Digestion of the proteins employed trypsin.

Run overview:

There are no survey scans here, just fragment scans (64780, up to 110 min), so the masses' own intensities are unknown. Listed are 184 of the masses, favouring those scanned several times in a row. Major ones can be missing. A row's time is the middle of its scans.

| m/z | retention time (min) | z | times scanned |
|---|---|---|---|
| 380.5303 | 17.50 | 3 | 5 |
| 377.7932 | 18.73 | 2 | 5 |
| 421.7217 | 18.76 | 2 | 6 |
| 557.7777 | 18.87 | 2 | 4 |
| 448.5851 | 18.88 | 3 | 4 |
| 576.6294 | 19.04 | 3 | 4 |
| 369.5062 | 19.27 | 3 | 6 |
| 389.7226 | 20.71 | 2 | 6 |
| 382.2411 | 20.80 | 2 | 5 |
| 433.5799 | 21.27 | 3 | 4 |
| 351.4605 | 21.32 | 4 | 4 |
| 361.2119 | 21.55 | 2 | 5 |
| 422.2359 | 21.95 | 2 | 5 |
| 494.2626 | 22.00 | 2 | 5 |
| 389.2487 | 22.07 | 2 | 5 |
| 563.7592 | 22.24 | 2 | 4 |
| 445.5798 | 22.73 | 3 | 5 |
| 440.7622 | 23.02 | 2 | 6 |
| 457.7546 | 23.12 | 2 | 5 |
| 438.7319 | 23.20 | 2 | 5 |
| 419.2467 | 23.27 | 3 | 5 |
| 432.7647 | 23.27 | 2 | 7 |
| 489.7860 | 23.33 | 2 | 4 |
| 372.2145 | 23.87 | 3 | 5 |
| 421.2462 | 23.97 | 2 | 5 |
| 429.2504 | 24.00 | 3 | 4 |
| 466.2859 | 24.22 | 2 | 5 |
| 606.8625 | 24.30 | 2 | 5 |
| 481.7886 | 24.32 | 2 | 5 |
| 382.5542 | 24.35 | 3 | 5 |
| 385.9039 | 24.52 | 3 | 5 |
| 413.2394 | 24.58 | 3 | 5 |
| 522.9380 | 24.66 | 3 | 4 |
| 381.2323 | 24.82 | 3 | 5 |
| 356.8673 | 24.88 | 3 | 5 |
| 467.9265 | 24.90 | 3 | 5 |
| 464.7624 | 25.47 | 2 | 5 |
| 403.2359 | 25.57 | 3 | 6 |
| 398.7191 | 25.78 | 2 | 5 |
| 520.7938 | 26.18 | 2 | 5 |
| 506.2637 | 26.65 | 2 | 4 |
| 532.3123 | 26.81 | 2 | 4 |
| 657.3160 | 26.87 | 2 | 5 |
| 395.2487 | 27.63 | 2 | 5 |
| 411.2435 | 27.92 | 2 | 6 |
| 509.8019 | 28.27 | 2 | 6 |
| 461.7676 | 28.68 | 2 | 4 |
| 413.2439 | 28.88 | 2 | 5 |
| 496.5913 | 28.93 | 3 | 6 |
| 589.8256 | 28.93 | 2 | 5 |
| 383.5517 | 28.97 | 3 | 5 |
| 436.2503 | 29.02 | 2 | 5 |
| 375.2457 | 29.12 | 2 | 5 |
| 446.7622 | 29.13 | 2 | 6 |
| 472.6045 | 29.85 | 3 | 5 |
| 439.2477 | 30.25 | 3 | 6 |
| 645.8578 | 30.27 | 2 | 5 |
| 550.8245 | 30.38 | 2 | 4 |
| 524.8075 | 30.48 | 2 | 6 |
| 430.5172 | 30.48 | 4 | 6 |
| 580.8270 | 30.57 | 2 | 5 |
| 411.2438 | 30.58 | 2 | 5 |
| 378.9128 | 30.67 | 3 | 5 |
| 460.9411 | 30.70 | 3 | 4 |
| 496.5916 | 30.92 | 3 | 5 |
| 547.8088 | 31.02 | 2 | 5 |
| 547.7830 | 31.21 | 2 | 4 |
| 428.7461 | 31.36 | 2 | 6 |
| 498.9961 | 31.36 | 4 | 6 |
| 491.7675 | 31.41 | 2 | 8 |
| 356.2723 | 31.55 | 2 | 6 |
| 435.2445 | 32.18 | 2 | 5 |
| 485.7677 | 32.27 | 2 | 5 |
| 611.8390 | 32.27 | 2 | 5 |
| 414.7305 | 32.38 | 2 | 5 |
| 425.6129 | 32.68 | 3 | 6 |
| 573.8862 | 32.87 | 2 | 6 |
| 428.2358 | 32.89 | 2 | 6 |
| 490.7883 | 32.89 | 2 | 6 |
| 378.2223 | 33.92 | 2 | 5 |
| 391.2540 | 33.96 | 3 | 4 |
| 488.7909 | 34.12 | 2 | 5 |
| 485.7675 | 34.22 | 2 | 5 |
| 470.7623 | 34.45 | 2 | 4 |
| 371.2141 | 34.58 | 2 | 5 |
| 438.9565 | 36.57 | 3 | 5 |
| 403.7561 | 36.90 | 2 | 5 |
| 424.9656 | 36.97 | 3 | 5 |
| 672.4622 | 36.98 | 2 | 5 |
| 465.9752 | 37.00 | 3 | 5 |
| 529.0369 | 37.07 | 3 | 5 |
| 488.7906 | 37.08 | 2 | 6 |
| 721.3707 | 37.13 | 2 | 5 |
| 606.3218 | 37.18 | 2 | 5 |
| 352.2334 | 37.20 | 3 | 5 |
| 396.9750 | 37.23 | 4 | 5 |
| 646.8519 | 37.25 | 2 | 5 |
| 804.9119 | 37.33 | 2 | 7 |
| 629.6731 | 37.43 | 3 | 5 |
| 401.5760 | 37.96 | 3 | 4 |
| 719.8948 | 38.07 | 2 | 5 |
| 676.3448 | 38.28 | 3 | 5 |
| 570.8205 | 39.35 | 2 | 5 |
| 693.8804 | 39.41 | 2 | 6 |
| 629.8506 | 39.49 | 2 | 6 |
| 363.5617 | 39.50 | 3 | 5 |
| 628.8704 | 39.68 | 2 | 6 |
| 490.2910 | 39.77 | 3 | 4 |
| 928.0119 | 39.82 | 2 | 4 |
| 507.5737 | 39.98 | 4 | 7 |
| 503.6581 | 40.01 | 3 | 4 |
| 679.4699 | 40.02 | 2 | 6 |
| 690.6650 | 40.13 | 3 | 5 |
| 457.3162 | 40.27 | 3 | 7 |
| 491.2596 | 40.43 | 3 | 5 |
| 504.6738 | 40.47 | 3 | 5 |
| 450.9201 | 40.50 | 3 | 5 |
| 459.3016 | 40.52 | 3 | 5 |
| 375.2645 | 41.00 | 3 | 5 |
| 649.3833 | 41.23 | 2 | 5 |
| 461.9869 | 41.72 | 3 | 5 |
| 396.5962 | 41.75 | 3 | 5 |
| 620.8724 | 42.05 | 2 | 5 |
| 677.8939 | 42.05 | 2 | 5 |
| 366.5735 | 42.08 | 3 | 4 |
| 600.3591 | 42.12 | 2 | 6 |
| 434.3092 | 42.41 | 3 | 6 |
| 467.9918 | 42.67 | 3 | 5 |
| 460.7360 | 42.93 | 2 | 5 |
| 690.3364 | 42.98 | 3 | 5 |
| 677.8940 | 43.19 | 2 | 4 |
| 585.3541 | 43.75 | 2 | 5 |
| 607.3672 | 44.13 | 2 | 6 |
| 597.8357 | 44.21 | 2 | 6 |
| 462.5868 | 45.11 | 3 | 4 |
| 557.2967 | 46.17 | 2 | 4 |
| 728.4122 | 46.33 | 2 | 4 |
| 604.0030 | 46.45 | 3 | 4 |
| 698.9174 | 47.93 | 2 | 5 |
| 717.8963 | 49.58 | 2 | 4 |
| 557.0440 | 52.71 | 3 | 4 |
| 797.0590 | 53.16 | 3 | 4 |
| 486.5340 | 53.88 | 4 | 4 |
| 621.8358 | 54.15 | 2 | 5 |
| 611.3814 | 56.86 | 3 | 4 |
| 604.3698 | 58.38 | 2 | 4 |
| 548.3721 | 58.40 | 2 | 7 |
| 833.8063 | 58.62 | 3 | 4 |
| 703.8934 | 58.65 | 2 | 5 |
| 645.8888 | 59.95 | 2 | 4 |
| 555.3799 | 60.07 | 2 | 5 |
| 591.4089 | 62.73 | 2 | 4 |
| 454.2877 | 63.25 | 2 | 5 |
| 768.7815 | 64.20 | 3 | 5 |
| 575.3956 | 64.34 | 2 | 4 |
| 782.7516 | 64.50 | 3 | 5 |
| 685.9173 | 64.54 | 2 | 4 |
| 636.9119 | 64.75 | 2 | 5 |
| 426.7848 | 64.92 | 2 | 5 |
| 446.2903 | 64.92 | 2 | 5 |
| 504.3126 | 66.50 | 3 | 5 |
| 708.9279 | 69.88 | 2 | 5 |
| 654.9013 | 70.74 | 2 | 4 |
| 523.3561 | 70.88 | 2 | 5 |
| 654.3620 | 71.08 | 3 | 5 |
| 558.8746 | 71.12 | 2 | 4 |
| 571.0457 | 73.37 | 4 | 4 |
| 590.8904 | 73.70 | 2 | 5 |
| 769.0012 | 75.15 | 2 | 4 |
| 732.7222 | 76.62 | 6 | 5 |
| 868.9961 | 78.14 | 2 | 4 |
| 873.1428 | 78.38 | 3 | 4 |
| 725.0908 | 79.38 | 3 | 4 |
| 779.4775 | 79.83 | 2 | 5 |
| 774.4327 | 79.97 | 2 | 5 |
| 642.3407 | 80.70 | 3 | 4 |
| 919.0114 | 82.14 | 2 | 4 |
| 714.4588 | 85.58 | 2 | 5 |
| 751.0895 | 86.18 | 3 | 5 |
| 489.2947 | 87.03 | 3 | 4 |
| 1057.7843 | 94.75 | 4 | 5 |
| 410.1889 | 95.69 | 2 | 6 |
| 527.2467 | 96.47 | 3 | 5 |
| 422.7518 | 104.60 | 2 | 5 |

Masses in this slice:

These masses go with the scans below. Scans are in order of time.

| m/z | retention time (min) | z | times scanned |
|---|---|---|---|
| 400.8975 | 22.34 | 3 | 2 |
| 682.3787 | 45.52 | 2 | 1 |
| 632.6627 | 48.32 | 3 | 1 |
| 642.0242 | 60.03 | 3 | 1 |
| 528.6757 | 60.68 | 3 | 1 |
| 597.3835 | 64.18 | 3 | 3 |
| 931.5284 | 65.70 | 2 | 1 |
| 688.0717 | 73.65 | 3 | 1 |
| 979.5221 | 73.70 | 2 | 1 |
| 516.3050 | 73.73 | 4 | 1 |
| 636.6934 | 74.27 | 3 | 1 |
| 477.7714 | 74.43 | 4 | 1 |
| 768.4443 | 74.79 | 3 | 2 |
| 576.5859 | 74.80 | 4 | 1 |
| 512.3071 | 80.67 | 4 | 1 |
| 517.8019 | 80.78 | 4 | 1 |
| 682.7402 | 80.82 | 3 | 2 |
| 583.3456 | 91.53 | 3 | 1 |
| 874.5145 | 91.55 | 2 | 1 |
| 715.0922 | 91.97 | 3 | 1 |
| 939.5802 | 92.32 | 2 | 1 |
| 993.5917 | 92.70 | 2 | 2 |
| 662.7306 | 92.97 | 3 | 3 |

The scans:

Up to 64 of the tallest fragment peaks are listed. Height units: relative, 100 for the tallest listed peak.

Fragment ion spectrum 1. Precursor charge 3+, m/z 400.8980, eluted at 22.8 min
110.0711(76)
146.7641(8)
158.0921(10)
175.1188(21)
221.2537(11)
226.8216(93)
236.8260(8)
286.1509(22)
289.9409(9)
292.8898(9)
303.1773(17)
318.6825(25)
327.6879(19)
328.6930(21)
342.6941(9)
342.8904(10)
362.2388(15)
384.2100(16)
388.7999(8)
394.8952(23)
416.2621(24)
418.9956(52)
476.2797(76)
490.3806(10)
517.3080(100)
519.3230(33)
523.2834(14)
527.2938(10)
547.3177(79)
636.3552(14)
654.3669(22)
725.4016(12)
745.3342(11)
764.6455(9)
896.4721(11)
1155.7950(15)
Interpretation: [+304.2071]-GNAHTLQR
Reliability: 99%
Annotated peaks:
y1: 175.1188
y2: 303.1773
y3: 416.2621
y4: 517.3080
y5: 654.3669
y5^2+: 327.6879
y6: 725.4016
b1: 362.2388
b2: 476.2797
b3: 547.3177
b4^2+: 342.6941
y1-NH3: 158.0921
y2-NH3: 286.1509
y5-H2O: 636.3552
y5-H2O^2+: 318.6825
b5-H2O^2+: 384.2100
a3: 519.3230
p-H2O^3+: 394.8952
Imm-H: 110.0711

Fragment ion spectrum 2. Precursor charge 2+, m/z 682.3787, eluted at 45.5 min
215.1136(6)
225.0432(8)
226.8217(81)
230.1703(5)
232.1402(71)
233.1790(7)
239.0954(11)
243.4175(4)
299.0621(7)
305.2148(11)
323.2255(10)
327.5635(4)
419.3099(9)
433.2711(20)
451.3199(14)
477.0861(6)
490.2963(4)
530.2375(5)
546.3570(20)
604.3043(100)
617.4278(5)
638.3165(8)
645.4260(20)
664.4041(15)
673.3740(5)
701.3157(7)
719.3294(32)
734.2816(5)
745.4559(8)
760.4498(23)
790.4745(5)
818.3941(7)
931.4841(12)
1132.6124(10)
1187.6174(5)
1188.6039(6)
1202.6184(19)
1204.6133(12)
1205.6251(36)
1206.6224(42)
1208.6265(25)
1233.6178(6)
Interpretation: [+304.2071]-QLVN[+0.9840]GTVDGR
Reliability: 99%
Annotated peaks:
y2: 232.1402
y6: 604.3043
y7: 719.3294
y8: 818.3941
y9: 931.4841
b1: 433.2711
b2: 546.3570
b3: 645.4260
b4: 760.4498
b8: 1132.6124
y2-NH3: 215.1136
y7-H2O: 701.3157
a3: 617.4278
p-H2O^2+: 673.3740
cleaved tag: 305.2148

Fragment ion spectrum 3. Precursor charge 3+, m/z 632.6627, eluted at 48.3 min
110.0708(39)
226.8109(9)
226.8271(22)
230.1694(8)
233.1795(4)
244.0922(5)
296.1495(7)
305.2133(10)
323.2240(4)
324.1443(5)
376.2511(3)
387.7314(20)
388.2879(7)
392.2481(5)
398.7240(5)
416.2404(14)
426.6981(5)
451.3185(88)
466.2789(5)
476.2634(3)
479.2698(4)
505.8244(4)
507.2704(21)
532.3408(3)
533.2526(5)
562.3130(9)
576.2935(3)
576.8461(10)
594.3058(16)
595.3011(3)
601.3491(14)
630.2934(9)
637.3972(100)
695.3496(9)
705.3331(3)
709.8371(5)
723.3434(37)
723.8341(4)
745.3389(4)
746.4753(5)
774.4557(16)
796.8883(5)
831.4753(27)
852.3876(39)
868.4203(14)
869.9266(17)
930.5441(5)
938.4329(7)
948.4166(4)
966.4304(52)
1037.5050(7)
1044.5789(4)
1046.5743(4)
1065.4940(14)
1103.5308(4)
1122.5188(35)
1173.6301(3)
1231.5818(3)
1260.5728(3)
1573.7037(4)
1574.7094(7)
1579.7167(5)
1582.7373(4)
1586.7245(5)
Interpretation: [+304.2071]-SDSEENVGHWK[+304.2071]
Reliability: 99%
Annotated peaks:
y1: 451.3185
y2: 637.3972
y3: 774.4557
y3^2+: 387.7314
y4: 831.4753
y4^2+: 416.2404
y5: 930.5441
y6: 1044.5789
y7: 1173.6301
y9^2+: 695.3496
b1: 392.2481
b2: 507.2704
b3: 594.3058
b4: 723.3434
b5: 852.3876
b6: 966.4304
b7: 1065.4940
b8: 1122.5188
b9^2+: 630.2934
b3-H2O: 576.2935
b4-H2O: 705.3331
b6-H2O: 948.4166
a6: 938.4329
a7: 1037.5050
int. EN: 244.0922
int. HW-CO: 296.1495
int. HW: 324.1443
Imm-H: 110.0708
cleaved tag: 305.2133

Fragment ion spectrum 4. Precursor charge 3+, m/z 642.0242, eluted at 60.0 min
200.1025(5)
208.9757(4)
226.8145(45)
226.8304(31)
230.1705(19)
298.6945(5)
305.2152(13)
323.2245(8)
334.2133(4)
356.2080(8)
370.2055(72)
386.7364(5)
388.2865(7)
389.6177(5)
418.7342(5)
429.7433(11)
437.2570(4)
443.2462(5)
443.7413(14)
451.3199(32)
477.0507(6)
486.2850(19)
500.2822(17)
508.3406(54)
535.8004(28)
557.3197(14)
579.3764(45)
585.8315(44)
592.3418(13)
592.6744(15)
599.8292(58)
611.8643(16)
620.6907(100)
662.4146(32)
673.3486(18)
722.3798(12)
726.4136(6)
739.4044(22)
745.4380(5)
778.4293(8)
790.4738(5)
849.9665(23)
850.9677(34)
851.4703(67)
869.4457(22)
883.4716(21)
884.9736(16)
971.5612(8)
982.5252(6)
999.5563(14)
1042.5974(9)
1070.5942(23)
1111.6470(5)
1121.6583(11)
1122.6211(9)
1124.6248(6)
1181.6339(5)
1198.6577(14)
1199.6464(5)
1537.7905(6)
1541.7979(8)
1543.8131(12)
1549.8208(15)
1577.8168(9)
Interpretation: [+304.2071]-RYDFLAQM[+15.9949]AGK[+304.2071]
Reliability: 99%
Annotated peaks:
y1: 451.3199
y2: 508.3406
y3: 579.3764
y4: 726.4136
b3: 739.4044
b3^2+: 370.2055
b4^2+: 443.7413
b5: 999.5563
b5^2+: 500.2822
b6: 1070.5942
b6^2+: 535.8004
b7: 1198.6577
b7^2+: 599.8292
b8^2+: 673.3486
y4-CH4SO: 662.4146
y5-CH4SO: 790.4738
y8-CH4SO: 1121.6583
b3-NH3: 722.3798
b4-NH3: 869.4457
b5-NH3: 982.5252
b7-NH3: 1181.6339
a5: 971.5612
a6: 1042.5974
p-CH4SO^3+: 620.6907
cleaved tag: 305.2152

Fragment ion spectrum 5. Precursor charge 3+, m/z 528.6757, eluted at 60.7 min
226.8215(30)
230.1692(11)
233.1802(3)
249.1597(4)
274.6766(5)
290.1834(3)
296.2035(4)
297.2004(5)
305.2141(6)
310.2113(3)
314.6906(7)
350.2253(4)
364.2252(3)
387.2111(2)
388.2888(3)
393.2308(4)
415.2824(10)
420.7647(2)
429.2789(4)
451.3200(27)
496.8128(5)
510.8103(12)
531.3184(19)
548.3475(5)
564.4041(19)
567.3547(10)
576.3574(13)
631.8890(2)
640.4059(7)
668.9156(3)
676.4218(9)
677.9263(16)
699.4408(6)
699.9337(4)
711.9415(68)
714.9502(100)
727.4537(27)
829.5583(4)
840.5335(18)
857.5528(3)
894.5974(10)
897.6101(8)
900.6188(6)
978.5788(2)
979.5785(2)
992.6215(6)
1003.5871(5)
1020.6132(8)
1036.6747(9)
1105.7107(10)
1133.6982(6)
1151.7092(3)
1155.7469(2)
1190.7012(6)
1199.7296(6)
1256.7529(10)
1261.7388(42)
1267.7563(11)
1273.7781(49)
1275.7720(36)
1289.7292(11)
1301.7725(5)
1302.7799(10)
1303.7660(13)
Interpretation: [+304.2071]-SRPVLYLK[+304.2071]
Reliability: 95%
Annotated peaks:
y1: 451.3200
y2: 564.4041
y6: 1036.6747
b2: 548.3475
b2^2+: 274.6766
b5: 857.5528
b5^2+: 429.2789
b6: 1020.6132
b6^2+: 510.8103
b7: 1133.6982
b7^2+: 567.3547
b2-NH3: 531.3184
b3-NH3^2+: 314.6906
b4-NH3^2+: 364.2252
b5-NH3: 840.5335
b5-NH3^2+: 420.7647
b6-NH3: 1003.5871
a5: 829.5583
a6: 992.6215
a7: 1105.7107
int. PVL: 310.2113
cleaved tag: 305.2141

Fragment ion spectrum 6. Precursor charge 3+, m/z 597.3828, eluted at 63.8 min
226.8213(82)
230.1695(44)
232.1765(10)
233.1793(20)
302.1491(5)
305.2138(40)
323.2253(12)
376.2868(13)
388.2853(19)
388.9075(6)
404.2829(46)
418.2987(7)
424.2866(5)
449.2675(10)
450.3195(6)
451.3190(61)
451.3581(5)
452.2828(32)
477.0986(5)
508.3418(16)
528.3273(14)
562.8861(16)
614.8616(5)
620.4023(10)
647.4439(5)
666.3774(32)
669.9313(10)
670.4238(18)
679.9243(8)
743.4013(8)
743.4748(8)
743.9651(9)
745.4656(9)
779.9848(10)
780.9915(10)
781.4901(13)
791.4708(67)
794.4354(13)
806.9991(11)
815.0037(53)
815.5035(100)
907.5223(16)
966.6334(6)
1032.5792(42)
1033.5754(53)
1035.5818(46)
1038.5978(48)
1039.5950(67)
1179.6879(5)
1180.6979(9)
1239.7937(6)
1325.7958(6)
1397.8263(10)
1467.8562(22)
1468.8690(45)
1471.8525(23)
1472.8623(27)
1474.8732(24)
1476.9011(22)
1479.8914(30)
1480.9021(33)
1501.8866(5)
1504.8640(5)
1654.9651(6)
Interpretation: [+304.2071]-FVDQLK[+304.2071]K[+304.2071]
Reliability: 99%
Annotated peaks:
y1: 451.3190
y4^2+: 562.8861
y5: 1239.7937
y5^2+: 620.4023
y6^2+: 669.9313
b1: 452.2828
b3: 666.3774
b4: 794.4354
b5: 907.5223
a1: 424.2866
cleaved tag: 305.2138

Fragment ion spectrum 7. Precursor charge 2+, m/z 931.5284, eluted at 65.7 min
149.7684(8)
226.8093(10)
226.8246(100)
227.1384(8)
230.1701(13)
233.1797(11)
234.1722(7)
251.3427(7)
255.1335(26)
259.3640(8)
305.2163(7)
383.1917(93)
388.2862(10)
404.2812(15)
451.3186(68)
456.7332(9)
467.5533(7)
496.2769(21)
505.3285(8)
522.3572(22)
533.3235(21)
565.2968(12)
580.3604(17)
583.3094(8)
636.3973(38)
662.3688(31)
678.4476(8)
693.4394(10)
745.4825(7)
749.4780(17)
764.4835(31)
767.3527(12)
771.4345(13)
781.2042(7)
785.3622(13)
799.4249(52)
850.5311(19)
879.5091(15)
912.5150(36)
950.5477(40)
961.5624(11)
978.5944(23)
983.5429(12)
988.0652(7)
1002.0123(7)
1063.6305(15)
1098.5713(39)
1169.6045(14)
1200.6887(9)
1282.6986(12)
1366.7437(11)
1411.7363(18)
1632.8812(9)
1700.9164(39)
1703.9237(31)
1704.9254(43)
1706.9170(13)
Interpretation: [+304.2071]-VEEHIADALEK[+304.2071]
Reliability: 99%
Annotated peaks:
y1: 451.3186
y2: 580.3604
y3: 693.4394
y4: 764.4835
y5: 879.5091
y6: 950.5477
y7: 1063.6305
y8: 1200.6887
b1: 404.2812
b2: 533.3235
b3: 662.3688
b4: 799.4249
b5: 912.5150
b6: 983.5429
b7: 1098.5713
b8: 1169.6045
b9: 1282.6986
b10: 1411.7363
a2: 505.3285
a4: 771.4345
cleaved tag: 305.2163

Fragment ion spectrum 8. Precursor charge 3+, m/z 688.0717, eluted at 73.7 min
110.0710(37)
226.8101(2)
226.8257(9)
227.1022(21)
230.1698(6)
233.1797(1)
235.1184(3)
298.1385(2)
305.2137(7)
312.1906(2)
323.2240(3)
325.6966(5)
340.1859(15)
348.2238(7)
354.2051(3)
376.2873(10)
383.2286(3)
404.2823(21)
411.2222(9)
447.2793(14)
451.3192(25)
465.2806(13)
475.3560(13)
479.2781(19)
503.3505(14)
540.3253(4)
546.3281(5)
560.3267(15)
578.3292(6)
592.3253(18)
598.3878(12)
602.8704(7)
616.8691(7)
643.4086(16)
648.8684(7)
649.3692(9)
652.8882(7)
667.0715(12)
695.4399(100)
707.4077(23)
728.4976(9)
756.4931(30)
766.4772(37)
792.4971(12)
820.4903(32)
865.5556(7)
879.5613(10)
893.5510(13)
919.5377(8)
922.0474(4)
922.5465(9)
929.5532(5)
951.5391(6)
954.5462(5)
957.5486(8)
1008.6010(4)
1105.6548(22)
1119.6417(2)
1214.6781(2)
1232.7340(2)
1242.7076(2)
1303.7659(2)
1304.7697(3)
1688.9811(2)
Interpretation: [+304.2071]-VVM[+15.9949]GLHPEIAPFK[+304.2071]
Reliability: 99%
Annotated peaks:
y1: 451.3192
y2: 598.3878
y3: 695.4399
y3^2+: 348.2238
y4: 766.4772
y5: 879.5613
y6: 1008.6010
y7: 1105.6548
y8: 1242.7076
b1: 404.2823
b2: 503.3505
b4: 707.4077
b5: 820.4903
b6: 957.5486
b6^2+: 479.2781
b8^2+: 592.3253
b9^2+: 648.8684
b4-CH4SO: 643.4086
b5-CH4SO: 756.4931
b6-CH4SO: 893.5510
b8-CH4SO: 1119.6417
b9-CH4SO: 1232.7340
b10-CH4SO: 1303.7659
a1: 376.2873
a2: 475.3560
a5: 792.4971
a6: 929.5532
int. PE: 227.1022
int. HP: 235.1184
int. PEI: 340.1859
int. PEIA: 411.2222
Imm-H: 110.0710
cleaved tag: 305.2137
b9^2+ iso1: 649.3692
b10-CH4SO iso1: 1304.7697

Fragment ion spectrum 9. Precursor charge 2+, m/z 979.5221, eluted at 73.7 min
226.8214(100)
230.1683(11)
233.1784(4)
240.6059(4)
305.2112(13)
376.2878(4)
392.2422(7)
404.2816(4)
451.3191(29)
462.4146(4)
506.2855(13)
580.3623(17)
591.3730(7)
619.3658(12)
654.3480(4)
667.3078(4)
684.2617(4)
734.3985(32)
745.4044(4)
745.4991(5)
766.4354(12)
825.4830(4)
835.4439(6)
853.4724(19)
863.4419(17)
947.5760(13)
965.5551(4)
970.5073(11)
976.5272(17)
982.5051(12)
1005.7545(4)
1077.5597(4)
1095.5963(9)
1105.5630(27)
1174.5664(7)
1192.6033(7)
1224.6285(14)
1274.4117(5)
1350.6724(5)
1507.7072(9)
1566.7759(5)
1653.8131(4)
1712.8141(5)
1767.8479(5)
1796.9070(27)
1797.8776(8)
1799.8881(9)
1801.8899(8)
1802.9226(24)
Interpretation: [+304.2071]-SNLDELESWEK[+304.2071]
Reliability: 99%
Annotated peaks:
y1: 451.3191
y2: 580.3623
y3: 766.4354
y4: 853.4724
y5: 982.5051
y6: 1095.5963
y7: 1224.6285
y10: 1566.7759
b1: 392.2422
b2: 506.2855
b3: 619.3658
b4: 734.3985
b5: 863.4419
b6: 976.5272
b7: 1105.5630
b8: 1192.6033
b10: 1507.7072
y4-H2O: 835.4439
b8-H2O: 1174.5664
a3: 591.3730
p-H2O^2+: 970.5073
cleaved tag: 305.2112

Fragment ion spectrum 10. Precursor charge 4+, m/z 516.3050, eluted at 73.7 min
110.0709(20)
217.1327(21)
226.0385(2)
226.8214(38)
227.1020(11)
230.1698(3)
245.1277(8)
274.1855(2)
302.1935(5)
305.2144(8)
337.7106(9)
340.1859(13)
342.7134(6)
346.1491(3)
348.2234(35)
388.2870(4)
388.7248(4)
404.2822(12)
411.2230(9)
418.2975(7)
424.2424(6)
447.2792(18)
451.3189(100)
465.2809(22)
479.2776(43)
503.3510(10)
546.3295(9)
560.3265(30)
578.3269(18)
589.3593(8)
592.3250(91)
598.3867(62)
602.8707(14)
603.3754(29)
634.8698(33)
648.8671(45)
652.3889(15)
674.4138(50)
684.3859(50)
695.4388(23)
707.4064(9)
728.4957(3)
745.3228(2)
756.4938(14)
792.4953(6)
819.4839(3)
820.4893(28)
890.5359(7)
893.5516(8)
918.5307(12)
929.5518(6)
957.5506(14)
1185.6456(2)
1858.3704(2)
Same neutral mass as scan 8, at another charge and at about the same time. Recurring here: that scan's b6, b6^2+, b8^2+, b9^2+, y1, y2, y3 and y3^2+.
Interpretation: [+304.2071]-VVM[+15.9949]GLHPEIAPFK[+304.2071]
Reliability: 99%
Annotated peaks:
y1: 451.3189
y2: 598.3867
y3: 695.4388
y3^2+: 348.2234
b1: 404.2822
b2: 503.3510
b4: 707.4064
b5: 820.4893
b6: 957.5506
b6^2+: 479.2776
b8^2+: 592.3250
b9^2+: 648.8671
b10^2+: 684.3859
b5-CH4SO: 756.4938
b6-CH4SO: 893.5516
a5: 792.4953
a6: 929.5518
int. PF-CO: 217.1327
int. PE: 227.1020
int. PF: 245.1277
int. PEI: 340.1859
int. PEIA: 411.2230
Imm-H: 110.0709
cleaved tag: 305.2144

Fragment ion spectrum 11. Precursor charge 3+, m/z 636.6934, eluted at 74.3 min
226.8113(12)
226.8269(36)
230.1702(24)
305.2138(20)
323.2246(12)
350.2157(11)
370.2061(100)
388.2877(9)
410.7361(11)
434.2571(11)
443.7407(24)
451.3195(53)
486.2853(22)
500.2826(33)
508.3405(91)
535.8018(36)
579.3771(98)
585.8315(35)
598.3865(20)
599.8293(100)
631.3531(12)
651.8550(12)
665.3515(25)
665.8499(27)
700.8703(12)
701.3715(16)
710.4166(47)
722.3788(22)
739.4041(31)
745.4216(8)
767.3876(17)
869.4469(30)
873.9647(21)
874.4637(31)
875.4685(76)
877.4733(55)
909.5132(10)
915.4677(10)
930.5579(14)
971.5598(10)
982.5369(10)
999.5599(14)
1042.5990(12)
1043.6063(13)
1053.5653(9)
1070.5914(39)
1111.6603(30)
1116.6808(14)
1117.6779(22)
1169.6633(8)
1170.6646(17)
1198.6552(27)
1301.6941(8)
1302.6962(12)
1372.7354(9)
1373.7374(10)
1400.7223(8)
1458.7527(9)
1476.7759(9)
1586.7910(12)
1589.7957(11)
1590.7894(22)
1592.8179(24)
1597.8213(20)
Relative to scan 4, the neutral mass is about 15.99 Da lighter. Shared peaks include scan 4's b5^2+, b6, b6^2+, b7, b7^2+, y1, y2 and y3. Shifted by that mass, divided by the ion's charge: that scan's b8^2+ to 665.3515, y4 to 710.4166.
Interpretation: [+304.2071]-RYDFLAQMAGK[+304.2071]
Reliability: 99%
Annotated peaks:
y1: 451.3195
y2: 508.3405
y3: 579.3771
y4: 710.4166
y6: 909.5132
y8: 1169.6633
b3: 739.4041
b3^2+: 370.2061
b4^2+: 443.7407
b5: 999.5599
b5^2+: 500.2826
b6: 1070.5914
b6^2+: 535.8018
b7: 1198.6552
b7^2+: 599.8293
b8^2+: 665.3515
b9: 1400.7223
b9^2+: 700.8703
b3-NH3: 722.3788
b4-NH3: 869.4469
b5-NH3: 982.5369
b6-NH3: 1053.5653
a5: 971.5598
a6: 1042.5990
a7: 1170.6646
a9: 1372.7354
cleaved tag: 305.2138
b8^2+ iso1: 665.8499
b9^2+ iso1: 701.3715
a6 iso1: 1043.6063
a9 iso1: 1373.7374

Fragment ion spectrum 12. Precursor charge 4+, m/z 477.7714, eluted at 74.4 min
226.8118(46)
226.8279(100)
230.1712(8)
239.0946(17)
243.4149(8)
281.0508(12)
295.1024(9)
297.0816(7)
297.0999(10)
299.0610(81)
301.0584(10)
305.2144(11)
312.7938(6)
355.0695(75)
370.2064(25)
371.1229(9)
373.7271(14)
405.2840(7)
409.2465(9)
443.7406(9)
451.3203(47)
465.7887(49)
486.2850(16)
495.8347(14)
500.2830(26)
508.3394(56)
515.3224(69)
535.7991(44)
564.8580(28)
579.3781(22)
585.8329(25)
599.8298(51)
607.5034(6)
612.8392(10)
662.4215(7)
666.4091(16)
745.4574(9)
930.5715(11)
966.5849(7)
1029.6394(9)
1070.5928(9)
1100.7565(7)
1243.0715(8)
The same neutral mass as scan 11, in a different charge state and at about the same time. Recurring here: that scan's b4^2+, b5^2+, b6, b6^2+, b7^2+, y1, y2 and y3.
Interpretation: [+304.2071]-RYDFLAQMAGK[+304.2071]
Reliability: 99%
Annotated peaks:
y1: 451.3203
y2: 508.3394
y3: 579.3781
b3^2+: 370.2064
b4^2+: 443.7406
b5^2+: 500.2830
b6: 1070.5928
b6^2+: 535.7991
b7^2+: 599.8298
cleaved tag: 305.2144

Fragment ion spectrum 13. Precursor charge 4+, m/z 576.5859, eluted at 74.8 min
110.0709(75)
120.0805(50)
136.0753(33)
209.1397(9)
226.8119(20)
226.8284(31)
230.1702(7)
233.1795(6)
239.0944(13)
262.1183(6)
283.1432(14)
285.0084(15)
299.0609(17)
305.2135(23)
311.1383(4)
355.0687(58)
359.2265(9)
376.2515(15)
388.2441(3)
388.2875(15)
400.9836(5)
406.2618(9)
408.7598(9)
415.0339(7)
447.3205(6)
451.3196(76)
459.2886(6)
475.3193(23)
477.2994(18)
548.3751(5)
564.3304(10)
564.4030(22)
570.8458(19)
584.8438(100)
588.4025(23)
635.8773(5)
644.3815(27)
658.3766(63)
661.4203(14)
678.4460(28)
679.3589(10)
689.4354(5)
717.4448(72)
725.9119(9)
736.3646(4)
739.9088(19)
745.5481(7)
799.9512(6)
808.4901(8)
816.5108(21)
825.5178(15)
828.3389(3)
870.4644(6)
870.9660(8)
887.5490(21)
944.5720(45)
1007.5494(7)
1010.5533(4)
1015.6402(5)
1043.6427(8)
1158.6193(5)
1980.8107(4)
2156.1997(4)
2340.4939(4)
Interpretation: [+304.2071]-TASN[+0.9840]GK[+304.2071]FYFNLK[+304.2071]
Reliability: 99%
Annotated peaks:
y1: 451.3196
y2: 564.4030
y3: 678.4460
y4: 825.5178
b1: 406.2618
b2: 477.2994
b3: 564.3304
b4: 679.3589
b6^2+: 584.8438
b7^2+: 658.3766
b8^2+: 739.9088
b10^2+: 870.4644
y3-NH3: 661.4203
y4-NH3: 808.4901
b2-H2O: 459.2886
int. FN: 262.1183
int. FY-CO: 283.1432
int. FY: 311.1383
Imm-F: 120.0805
Imm-Y: 136.0753
cleaved tag: 305.2135
b10^2+ iso1: 870.9660

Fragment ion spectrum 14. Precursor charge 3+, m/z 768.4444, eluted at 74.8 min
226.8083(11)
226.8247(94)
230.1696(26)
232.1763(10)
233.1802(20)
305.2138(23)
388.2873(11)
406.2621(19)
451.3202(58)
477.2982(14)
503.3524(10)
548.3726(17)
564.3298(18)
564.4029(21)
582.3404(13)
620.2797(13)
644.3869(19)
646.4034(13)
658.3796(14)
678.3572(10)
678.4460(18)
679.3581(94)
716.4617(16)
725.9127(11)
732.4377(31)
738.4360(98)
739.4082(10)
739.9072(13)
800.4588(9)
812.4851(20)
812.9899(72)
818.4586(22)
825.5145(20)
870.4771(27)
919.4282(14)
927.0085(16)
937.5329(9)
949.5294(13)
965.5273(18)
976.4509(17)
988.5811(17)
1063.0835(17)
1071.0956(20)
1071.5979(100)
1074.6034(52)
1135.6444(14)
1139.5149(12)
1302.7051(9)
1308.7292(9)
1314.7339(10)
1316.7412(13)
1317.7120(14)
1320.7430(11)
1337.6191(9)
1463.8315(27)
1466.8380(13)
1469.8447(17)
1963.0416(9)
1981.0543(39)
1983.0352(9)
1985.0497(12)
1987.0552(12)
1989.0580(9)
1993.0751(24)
Same neutral mass as scan 13, in a different charge state and at about the same time. Recurring here: scan 13's b3, b4, b7^2+, b8^2+, y1, y2, y3 and y4.
Interpretation: [+304.2071]-TASN[+0.9840]GK[+304.2071]FYFNLK[+304.2071]
Reliability: 99%
Annotated peaks:
y1: 451.3202
y2: 564.4029
y3: 678.4460
y4: 825.5145
y5: 988.5811
y6: 1135.6444
y8^2+: 812.9899
y11^2+: 949.5294
b1: 406.2621
b2: 477.2982
b3: 564.3298
b4: 679.3581
b7^2+: 658.3796
b8^2+: 739.9072
b11^2+: 927.0085
int. GK[+304.2071]FY: 800.4588
cleaved tag: 305.2138

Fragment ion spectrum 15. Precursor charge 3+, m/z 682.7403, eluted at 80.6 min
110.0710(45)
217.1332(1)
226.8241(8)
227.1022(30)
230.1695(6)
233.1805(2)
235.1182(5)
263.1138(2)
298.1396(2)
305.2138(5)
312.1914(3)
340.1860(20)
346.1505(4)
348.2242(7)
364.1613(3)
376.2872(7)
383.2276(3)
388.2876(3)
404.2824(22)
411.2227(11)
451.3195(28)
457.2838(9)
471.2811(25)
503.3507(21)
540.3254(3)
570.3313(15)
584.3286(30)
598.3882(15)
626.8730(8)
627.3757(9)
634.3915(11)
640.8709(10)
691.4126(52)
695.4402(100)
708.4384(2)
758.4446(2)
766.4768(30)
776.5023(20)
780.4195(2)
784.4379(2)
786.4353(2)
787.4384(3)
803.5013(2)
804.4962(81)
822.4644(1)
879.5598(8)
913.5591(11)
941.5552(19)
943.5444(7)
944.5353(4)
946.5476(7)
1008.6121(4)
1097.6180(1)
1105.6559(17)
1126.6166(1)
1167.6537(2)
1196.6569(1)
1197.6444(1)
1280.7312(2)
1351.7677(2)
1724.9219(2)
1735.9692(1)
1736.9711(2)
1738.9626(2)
Against scan 10, the neutral mass is about 15.99 Da lighter. Recurring here: that scan's b1, b2, y1, y2, y3 and y3^2+. Moved by the same mass, divided by the ion's charge: scan 10's b4 to 691.4126, b5 to 804.4962, b6 to 941.5552, b6^2+ to 471.2811, b8^2+ to 584.3286.
Interpretation: [+304.2071]-VVMGLHPEIAPFK[+304.2071]
Reliability: 99%
Annotated peaks:
y1: 451.3195
y2: 598.3882
y3: 695.4402
y3^2+: 348.2242
y4: 766.4768
y5: 879.5598
y6: 1008.6121
y7: 1105.6559
b1: 404.2824
b2: 503.3507
b3: 634.3915
b4: 691.4126
b5: 804.4962
b6: 941.5552
b6^2+: 471.2811
b8: 1167.6537
b8^2+: 584.3286
b9: 1280.7312
b9^2+: 640.8709
b10: 1351.7677
a1: 376.2872
a5: 776.5023
a6: 913.5591
int. PE: 227.1022
int. HP: 235.1182
int. PEI: 340.1860
int. HPE-H2O: 346.1505
int. HPE: 364.1613
int. PEIA: 411.2227
Imm-H: 110.0710
cleaved tag: 305.2138

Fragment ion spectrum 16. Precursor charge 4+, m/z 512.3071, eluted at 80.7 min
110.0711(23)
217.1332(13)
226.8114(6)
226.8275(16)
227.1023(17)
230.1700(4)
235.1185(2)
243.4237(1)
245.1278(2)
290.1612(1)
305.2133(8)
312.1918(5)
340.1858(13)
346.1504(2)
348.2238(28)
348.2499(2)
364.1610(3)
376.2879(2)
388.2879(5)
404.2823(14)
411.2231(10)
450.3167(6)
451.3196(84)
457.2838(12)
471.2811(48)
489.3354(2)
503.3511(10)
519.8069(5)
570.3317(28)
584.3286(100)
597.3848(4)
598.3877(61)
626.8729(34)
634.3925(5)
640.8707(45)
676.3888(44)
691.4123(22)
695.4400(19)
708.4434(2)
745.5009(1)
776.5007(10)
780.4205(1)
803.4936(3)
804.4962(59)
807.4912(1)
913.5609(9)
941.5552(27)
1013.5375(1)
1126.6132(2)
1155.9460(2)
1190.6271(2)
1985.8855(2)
The same neutral mass as scan 15, at another charge and at about the same time. Recurring here: that scan's b6, b6^2+, b8^2+, b9^2+, y1, y2, y3 and y3^2+.
Interpretation: [+304.2071]-VVMGLHPEIAPFK[+304.2071]
Reliability: 99%
Annotated peaks:
y1: 451.3196
y2: 598.3877
y3: 695.4400
y3^2+: 348.2238
b1: 404.2823
b2: 503.3511
b3: 634.3925
b4: 691.4123
b5: 804.4962
b6: 941.5552
b6^2+: 471.2811
b7^2+: 519.8069
b8^2+: 584.3286
b9^2+: 640.8707
b10^2+: 676.3888
a1: 376.2879
a5: 776.5007
a6: 913.5609
int. PF-CO: 217.1332
int. PE: 227.1023
int. HP: 235.1185
int. PF: 245.1278
int. PEI: 340.1858
int. HPE-H2O: 346.1504
int. HPE: 364.1610
int. PEIA: 411.2231
Imm-H: 110.0711
cleaved tag: 305.2133

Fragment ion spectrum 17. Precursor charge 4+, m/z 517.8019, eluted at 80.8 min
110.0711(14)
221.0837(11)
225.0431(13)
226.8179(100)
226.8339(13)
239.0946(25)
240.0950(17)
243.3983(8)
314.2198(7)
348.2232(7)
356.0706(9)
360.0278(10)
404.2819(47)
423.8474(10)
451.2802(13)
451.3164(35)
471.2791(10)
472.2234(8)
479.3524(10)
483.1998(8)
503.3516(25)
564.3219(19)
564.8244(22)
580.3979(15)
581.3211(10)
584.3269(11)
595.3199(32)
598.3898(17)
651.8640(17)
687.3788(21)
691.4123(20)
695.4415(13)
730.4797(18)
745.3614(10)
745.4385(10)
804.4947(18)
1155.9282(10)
Relative to scan 16, this peptide measures about 21.98 Da heavier. Recurring here: that scan's b2, b4, b5, b6^2+, y1, y2, y3 and y3^2+. Moved by the same mass, divided by the ion's charge: that scan's b8^2+ to 595.3199, b9^2+ to 651.8640, b10^2+ to 687.3788.
Interpretation: [+304.2071]-VVMGLHPEIAPFK[+304.2071], carrying a sodium ion in place of a proton (+21.982 Da) at an undetermined site
Reliability: 90%
Annotated peaks:
y1: 451.3164
y2: 598.3898
y3: 695.4415
y3^2+: 348.2232
y7^2+: 564.3219
b1: 404.2819
b2: 503.3516
b4: 691.4123
b5: 804.4947
b6^2+: 471.2791
b8^2+: 595.3199
b9^2+: 651.8640
b10^2+: 687.3788
Imm-H: 110.0711
y7^2+ iso1: 564.8244

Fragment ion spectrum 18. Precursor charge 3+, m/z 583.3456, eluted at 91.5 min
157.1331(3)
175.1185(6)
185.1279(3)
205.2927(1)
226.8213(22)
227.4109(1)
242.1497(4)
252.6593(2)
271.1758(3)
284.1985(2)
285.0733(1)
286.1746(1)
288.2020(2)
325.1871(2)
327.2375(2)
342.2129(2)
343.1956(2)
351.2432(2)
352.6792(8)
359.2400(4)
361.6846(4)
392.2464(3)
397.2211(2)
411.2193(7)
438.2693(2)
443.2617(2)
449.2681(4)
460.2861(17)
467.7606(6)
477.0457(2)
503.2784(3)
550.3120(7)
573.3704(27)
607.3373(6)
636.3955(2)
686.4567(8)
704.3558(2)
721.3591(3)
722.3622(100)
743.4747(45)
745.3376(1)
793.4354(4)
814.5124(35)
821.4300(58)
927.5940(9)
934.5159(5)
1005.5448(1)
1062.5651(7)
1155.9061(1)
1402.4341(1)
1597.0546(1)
Interpretation: [+304.2071]-SGTGDVLAGIITALR
Reliability: 85%
Alternative assignments: [+304.2071]-SGTGDVLAGILTALR - 15%
These differ only by I and L, which have the same mass.
Annotated peaks (best match):
y1: 175.1185
y2: 288.2020
y3: 359.2400
y4: 460.2861
y5: 573.3704
y6: 686.4567
y7: 743.4747
y8: 814.5124
y9: 927.5940
b1: 392.2464
b2: 449.2681
b3: 550.3120
b4: 607.3373
b5: 722.3622
b6: 821.4300
b7: 934.5159
b8: 1005.5448
b9: 1062.5651
y2-NH3: 271.1758
y3-NH3: 342.2129
y4-NH3: 443.2617
b5-H2O: 704.3558
a6: 793.4354
int. LA-CO: 157.1331
int. LA: 185.1279
int. LAG: 242.1497
int. VLA: 284.1985
int. ITA: 286.1746

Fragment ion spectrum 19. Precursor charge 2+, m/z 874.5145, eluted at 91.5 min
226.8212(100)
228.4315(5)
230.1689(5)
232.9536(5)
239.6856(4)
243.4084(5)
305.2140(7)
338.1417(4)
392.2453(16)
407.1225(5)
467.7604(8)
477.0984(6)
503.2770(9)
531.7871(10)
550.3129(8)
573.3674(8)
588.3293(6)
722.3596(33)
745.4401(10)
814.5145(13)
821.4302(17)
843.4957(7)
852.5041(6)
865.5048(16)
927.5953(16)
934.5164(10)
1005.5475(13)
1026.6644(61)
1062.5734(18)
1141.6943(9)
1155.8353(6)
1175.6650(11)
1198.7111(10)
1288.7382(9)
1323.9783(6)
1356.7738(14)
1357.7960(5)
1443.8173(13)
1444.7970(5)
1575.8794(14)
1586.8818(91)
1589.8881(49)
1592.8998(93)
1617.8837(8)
Same neutral mass as scan 18, at another charge and at about the same time. Shared peaks include that scan's b5, b6, b7, b8, b9, y5, y8 and y9.
Interpretation: [+304.2071]-SGTGDVLAGIITALR
Reliability: 85%
Alternative assignments: [+304.2071]-SGTGDVLAGILTALR - 15%
These differ only by I and L, which have the same mass.
Annotated peaks (best match):
y5: 573.3674
y8: 814.5145
y9: 927.5953
y10: 1026.6644
y11: 1141.6943
y12: 1198.7111
y14: 1356.7738
b1: 392.2453
b3: 550.3129
b5: 722.3596
b6: 821.4302
b7: 934.5164
b8: 1005.5475
b9: 1062.5734
b10: 1175.6650
b11: 1288.7382
p-H2O^2+: 865.5048
cleaved tag: 305.2140

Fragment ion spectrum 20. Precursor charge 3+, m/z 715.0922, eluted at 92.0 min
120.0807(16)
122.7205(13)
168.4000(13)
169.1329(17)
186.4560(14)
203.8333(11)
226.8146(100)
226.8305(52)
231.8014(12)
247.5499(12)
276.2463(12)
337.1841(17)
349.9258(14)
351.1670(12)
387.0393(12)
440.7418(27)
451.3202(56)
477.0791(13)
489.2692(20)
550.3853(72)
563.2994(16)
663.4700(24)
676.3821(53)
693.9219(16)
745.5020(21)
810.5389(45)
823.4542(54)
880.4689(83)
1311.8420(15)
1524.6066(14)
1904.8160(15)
Interpretation: [+304.2071]-EEIFGPVASVFIVK[+304.2071]
Reliability: 99%
Annotated peaks:
y1: 451.3202
y2: 550.3853
y3: 663.4700
y4: 810.5389
b2: 563.2994
b3: 676.3821
b4: 823.4542
b5: 880.4689
Imm-F: 120.0807

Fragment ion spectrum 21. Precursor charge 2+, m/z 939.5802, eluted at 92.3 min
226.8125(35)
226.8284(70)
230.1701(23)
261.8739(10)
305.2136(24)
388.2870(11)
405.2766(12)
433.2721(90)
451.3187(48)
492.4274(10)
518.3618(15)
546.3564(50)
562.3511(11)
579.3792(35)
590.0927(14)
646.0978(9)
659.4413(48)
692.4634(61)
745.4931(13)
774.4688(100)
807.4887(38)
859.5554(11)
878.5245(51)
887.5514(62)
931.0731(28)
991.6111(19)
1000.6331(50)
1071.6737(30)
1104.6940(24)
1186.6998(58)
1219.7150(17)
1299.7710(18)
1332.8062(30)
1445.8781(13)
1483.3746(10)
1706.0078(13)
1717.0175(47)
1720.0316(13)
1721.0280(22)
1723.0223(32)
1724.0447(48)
Interpretation: [+304.2071]-QILDLLADIQK[+304.2071]
Reliability: 99%
Annotated peaks:
y1: 451.3187
y2: 579.3792
y3: 692.4634
y4: 807.4887
y5: 878.5245
y6: 991.6111
y7: 1104.6940
y8: 1219.7150
y9: 1332.8062
y10: 1445.8781
b1: 433.2721
b2: 546.3564
b3: 659.4413
b4: 774.4688
b5: 887.5514
b6: 1000.6331
b7: 1071.6737
b8: 1186.6998
y2-NH3: 562.3511
a1: 405.2766
a2: 518.3618
a5: 859.5554
p-NH3^2+: 931.0731
cleaved tag: 305.2136

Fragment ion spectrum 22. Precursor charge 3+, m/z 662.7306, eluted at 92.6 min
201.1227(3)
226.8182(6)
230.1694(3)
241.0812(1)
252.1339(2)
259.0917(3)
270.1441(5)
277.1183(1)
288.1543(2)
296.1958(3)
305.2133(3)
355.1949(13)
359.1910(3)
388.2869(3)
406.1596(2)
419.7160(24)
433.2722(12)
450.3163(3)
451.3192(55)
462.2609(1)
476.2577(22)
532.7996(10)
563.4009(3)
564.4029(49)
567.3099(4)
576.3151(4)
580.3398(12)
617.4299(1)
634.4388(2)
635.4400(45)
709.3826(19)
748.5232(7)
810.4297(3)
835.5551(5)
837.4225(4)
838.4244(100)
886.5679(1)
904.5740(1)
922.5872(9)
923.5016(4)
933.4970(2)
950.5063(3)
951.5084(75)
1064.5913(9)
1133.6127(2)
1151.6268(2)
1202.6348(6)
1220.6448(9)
Interpretation: [+304.2071]-QFEELISSLALK[+304.2071]
Reliability: 99%
Annotated peaks:
y1: 451.3192
y2: 564.4029
y3: 635.4400
y4: 748.5232
y5: 835.5551
y6: 922.5872
b1: 433.2722
b2: 580.3398
b3: 709.3826
b4: 838.4244
b5: 951.5084
b6: 1064.5913
b7: 1151.6268
y3-H2O: 617.4299
y6-H2O: 904.5740
b5-H2O: 933.4970
b7-H2O: 1133.6127
b8-H2O: 1220.6448
a4: 810.4297
int. IS: 201.1227
int. EE-H2O: 241.0812
int. EE: 259.0917
int. ISS-H2O: 270.1441
int. FE: 277.1183
int. ISS: 288.1543
int. SSLA: 359.1910
int. FEE: 406.1596
cleaved tag: 305.2133

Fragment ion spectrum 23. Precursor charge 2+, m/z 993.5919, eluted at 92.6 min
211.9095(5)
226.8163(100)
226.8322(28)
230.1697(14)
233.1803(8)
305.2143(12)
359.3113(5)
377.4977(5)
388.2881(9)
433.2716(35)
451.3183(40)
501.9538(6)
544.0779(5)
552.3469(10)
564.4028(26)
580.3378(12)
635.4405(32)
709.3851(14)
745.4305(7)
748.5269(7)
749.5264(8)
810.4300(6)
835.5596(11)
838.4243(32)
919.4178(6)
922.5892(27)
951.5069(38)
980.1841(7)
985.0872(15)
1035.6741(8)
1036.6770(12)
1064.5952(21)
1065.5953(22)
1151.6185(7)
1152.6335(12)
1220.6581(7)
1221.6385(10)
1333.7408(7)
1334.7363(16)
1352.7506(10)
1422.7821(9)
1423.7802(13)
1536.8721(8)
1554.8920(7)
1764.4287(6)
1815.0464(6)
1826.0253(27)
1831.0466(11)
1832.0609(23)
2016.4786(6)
The same neutral mass as scan 22, at another charge and at about the same time. Recurring here: scan 22's b6, b7, y1, y2, y3, y4, y5 and y6.
Interpretation: [+304.2071]-QFEELISSLALK[+304.2071]
Reliability: 99%
Annotated peaks:
y1: 451.3183
y2: 564.4028
y3: 635.4405
y4: 748.5269
y5: 835.5596
y6: 922.5892
y7: 1035.6741
b1: 433.2716
b2: 580.3378
b3: 709.3851
b4: 838.4243
b5: 951.5069
b6: 1064.5952
b7: 1151.6185
b10: 1422.7821
y11-NH3: 1536.8721
b8-H2O: 1220.6581
b8-NH3: 1221.6385
b9-H2O: 1333.7408
b9-NH3: 1334.7363
a2: 552.3469
a4: 810.4300
p-NH3^2+: 985.0872
cleaved tag: 305.2143
b6 iso1: 1065.5953
b10 iso1: 1423.7802

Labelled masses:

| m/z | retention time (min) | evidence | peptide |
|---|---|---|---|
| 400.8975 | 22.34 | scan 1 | [+304.2071]-GNAHTLQR |
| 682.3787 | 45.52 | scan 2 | [+304.2071]-QLVN[+0.9840]GTVDGR |
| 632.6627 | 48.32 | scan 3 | [+304.2071]-SDSEENVGHWK[+304.2071] |
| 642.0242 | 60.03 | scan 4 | [+304.2071]-RYDFLAQM[+15.9949]AGK[+304.2071] |
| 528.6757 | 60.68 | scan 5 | [+304.2071]-SRPVLYLK[+304.2071] |
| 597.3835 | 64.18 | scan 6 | [+304.2071]-FVDQLK[+304.2071]K[+304.2071] |
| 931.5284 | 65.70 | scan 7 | [+304.2071]-VEEHIADALEK[+304.2071] |
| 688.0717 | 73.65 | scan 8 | [+304.2071]-VVM[+15.9949]GLHPEIAPFK[+304.2071] |
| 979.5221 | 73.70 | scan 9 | [+304.2071]-SNLDELESWEK[+304.2071] |
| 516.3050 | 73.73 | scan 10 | [+304.2071]-VVM[+15.9949]GLHPEIAPFK[+304.2071] |
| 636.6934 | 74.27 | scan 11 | [+304.2071]-RYDFLAQMAGK[+304.2071] |
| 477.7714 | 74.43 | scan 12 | [+304.2071]-RYDFLAQMAGK[+304.2071] |
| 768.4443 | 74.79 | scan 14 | [+304.2071]-TASN[+0.9840]GK[+304.2071]FYFNLK[+304.2071] |
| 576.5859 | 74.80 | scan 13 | [+304.2071]-TASN[+0.9840]GK[+304.2071]FYFNLK[+304.2071] |
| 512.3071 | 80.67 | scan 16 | [+304.2071]-VVMGLHPEIAPFK[+304.2071] |
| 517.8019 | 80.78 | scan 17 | [+304.2071]-VVMGLHPEIAPFK[+304.2071] plus a sodium ion in place of a proton (+21.982 Da), site not determined |
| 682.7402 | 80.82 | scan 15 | [+304.2071]-VVMGLHPEIAPFK[+304.2071] |
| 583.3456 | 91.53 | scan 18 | [+304.2071]-SGTGDVLAGIITALR |
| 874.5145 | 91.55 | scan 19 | [+304.2071]-SGTGDVLAGIITALR |
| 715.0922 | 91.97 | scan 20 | [+304.2071]-EEIFGPVASVFIVK[+304.2071] |
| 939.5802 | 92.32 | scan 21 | [+304.2071]-QILDLLADIQK[+304.2071] |
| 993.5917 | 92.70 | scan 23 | [+304.2071]-QFEELISSLALK[+304.2071] |
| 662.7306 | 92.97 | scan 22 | [+304.2071]-QFEELISSLALK[+304.2071] |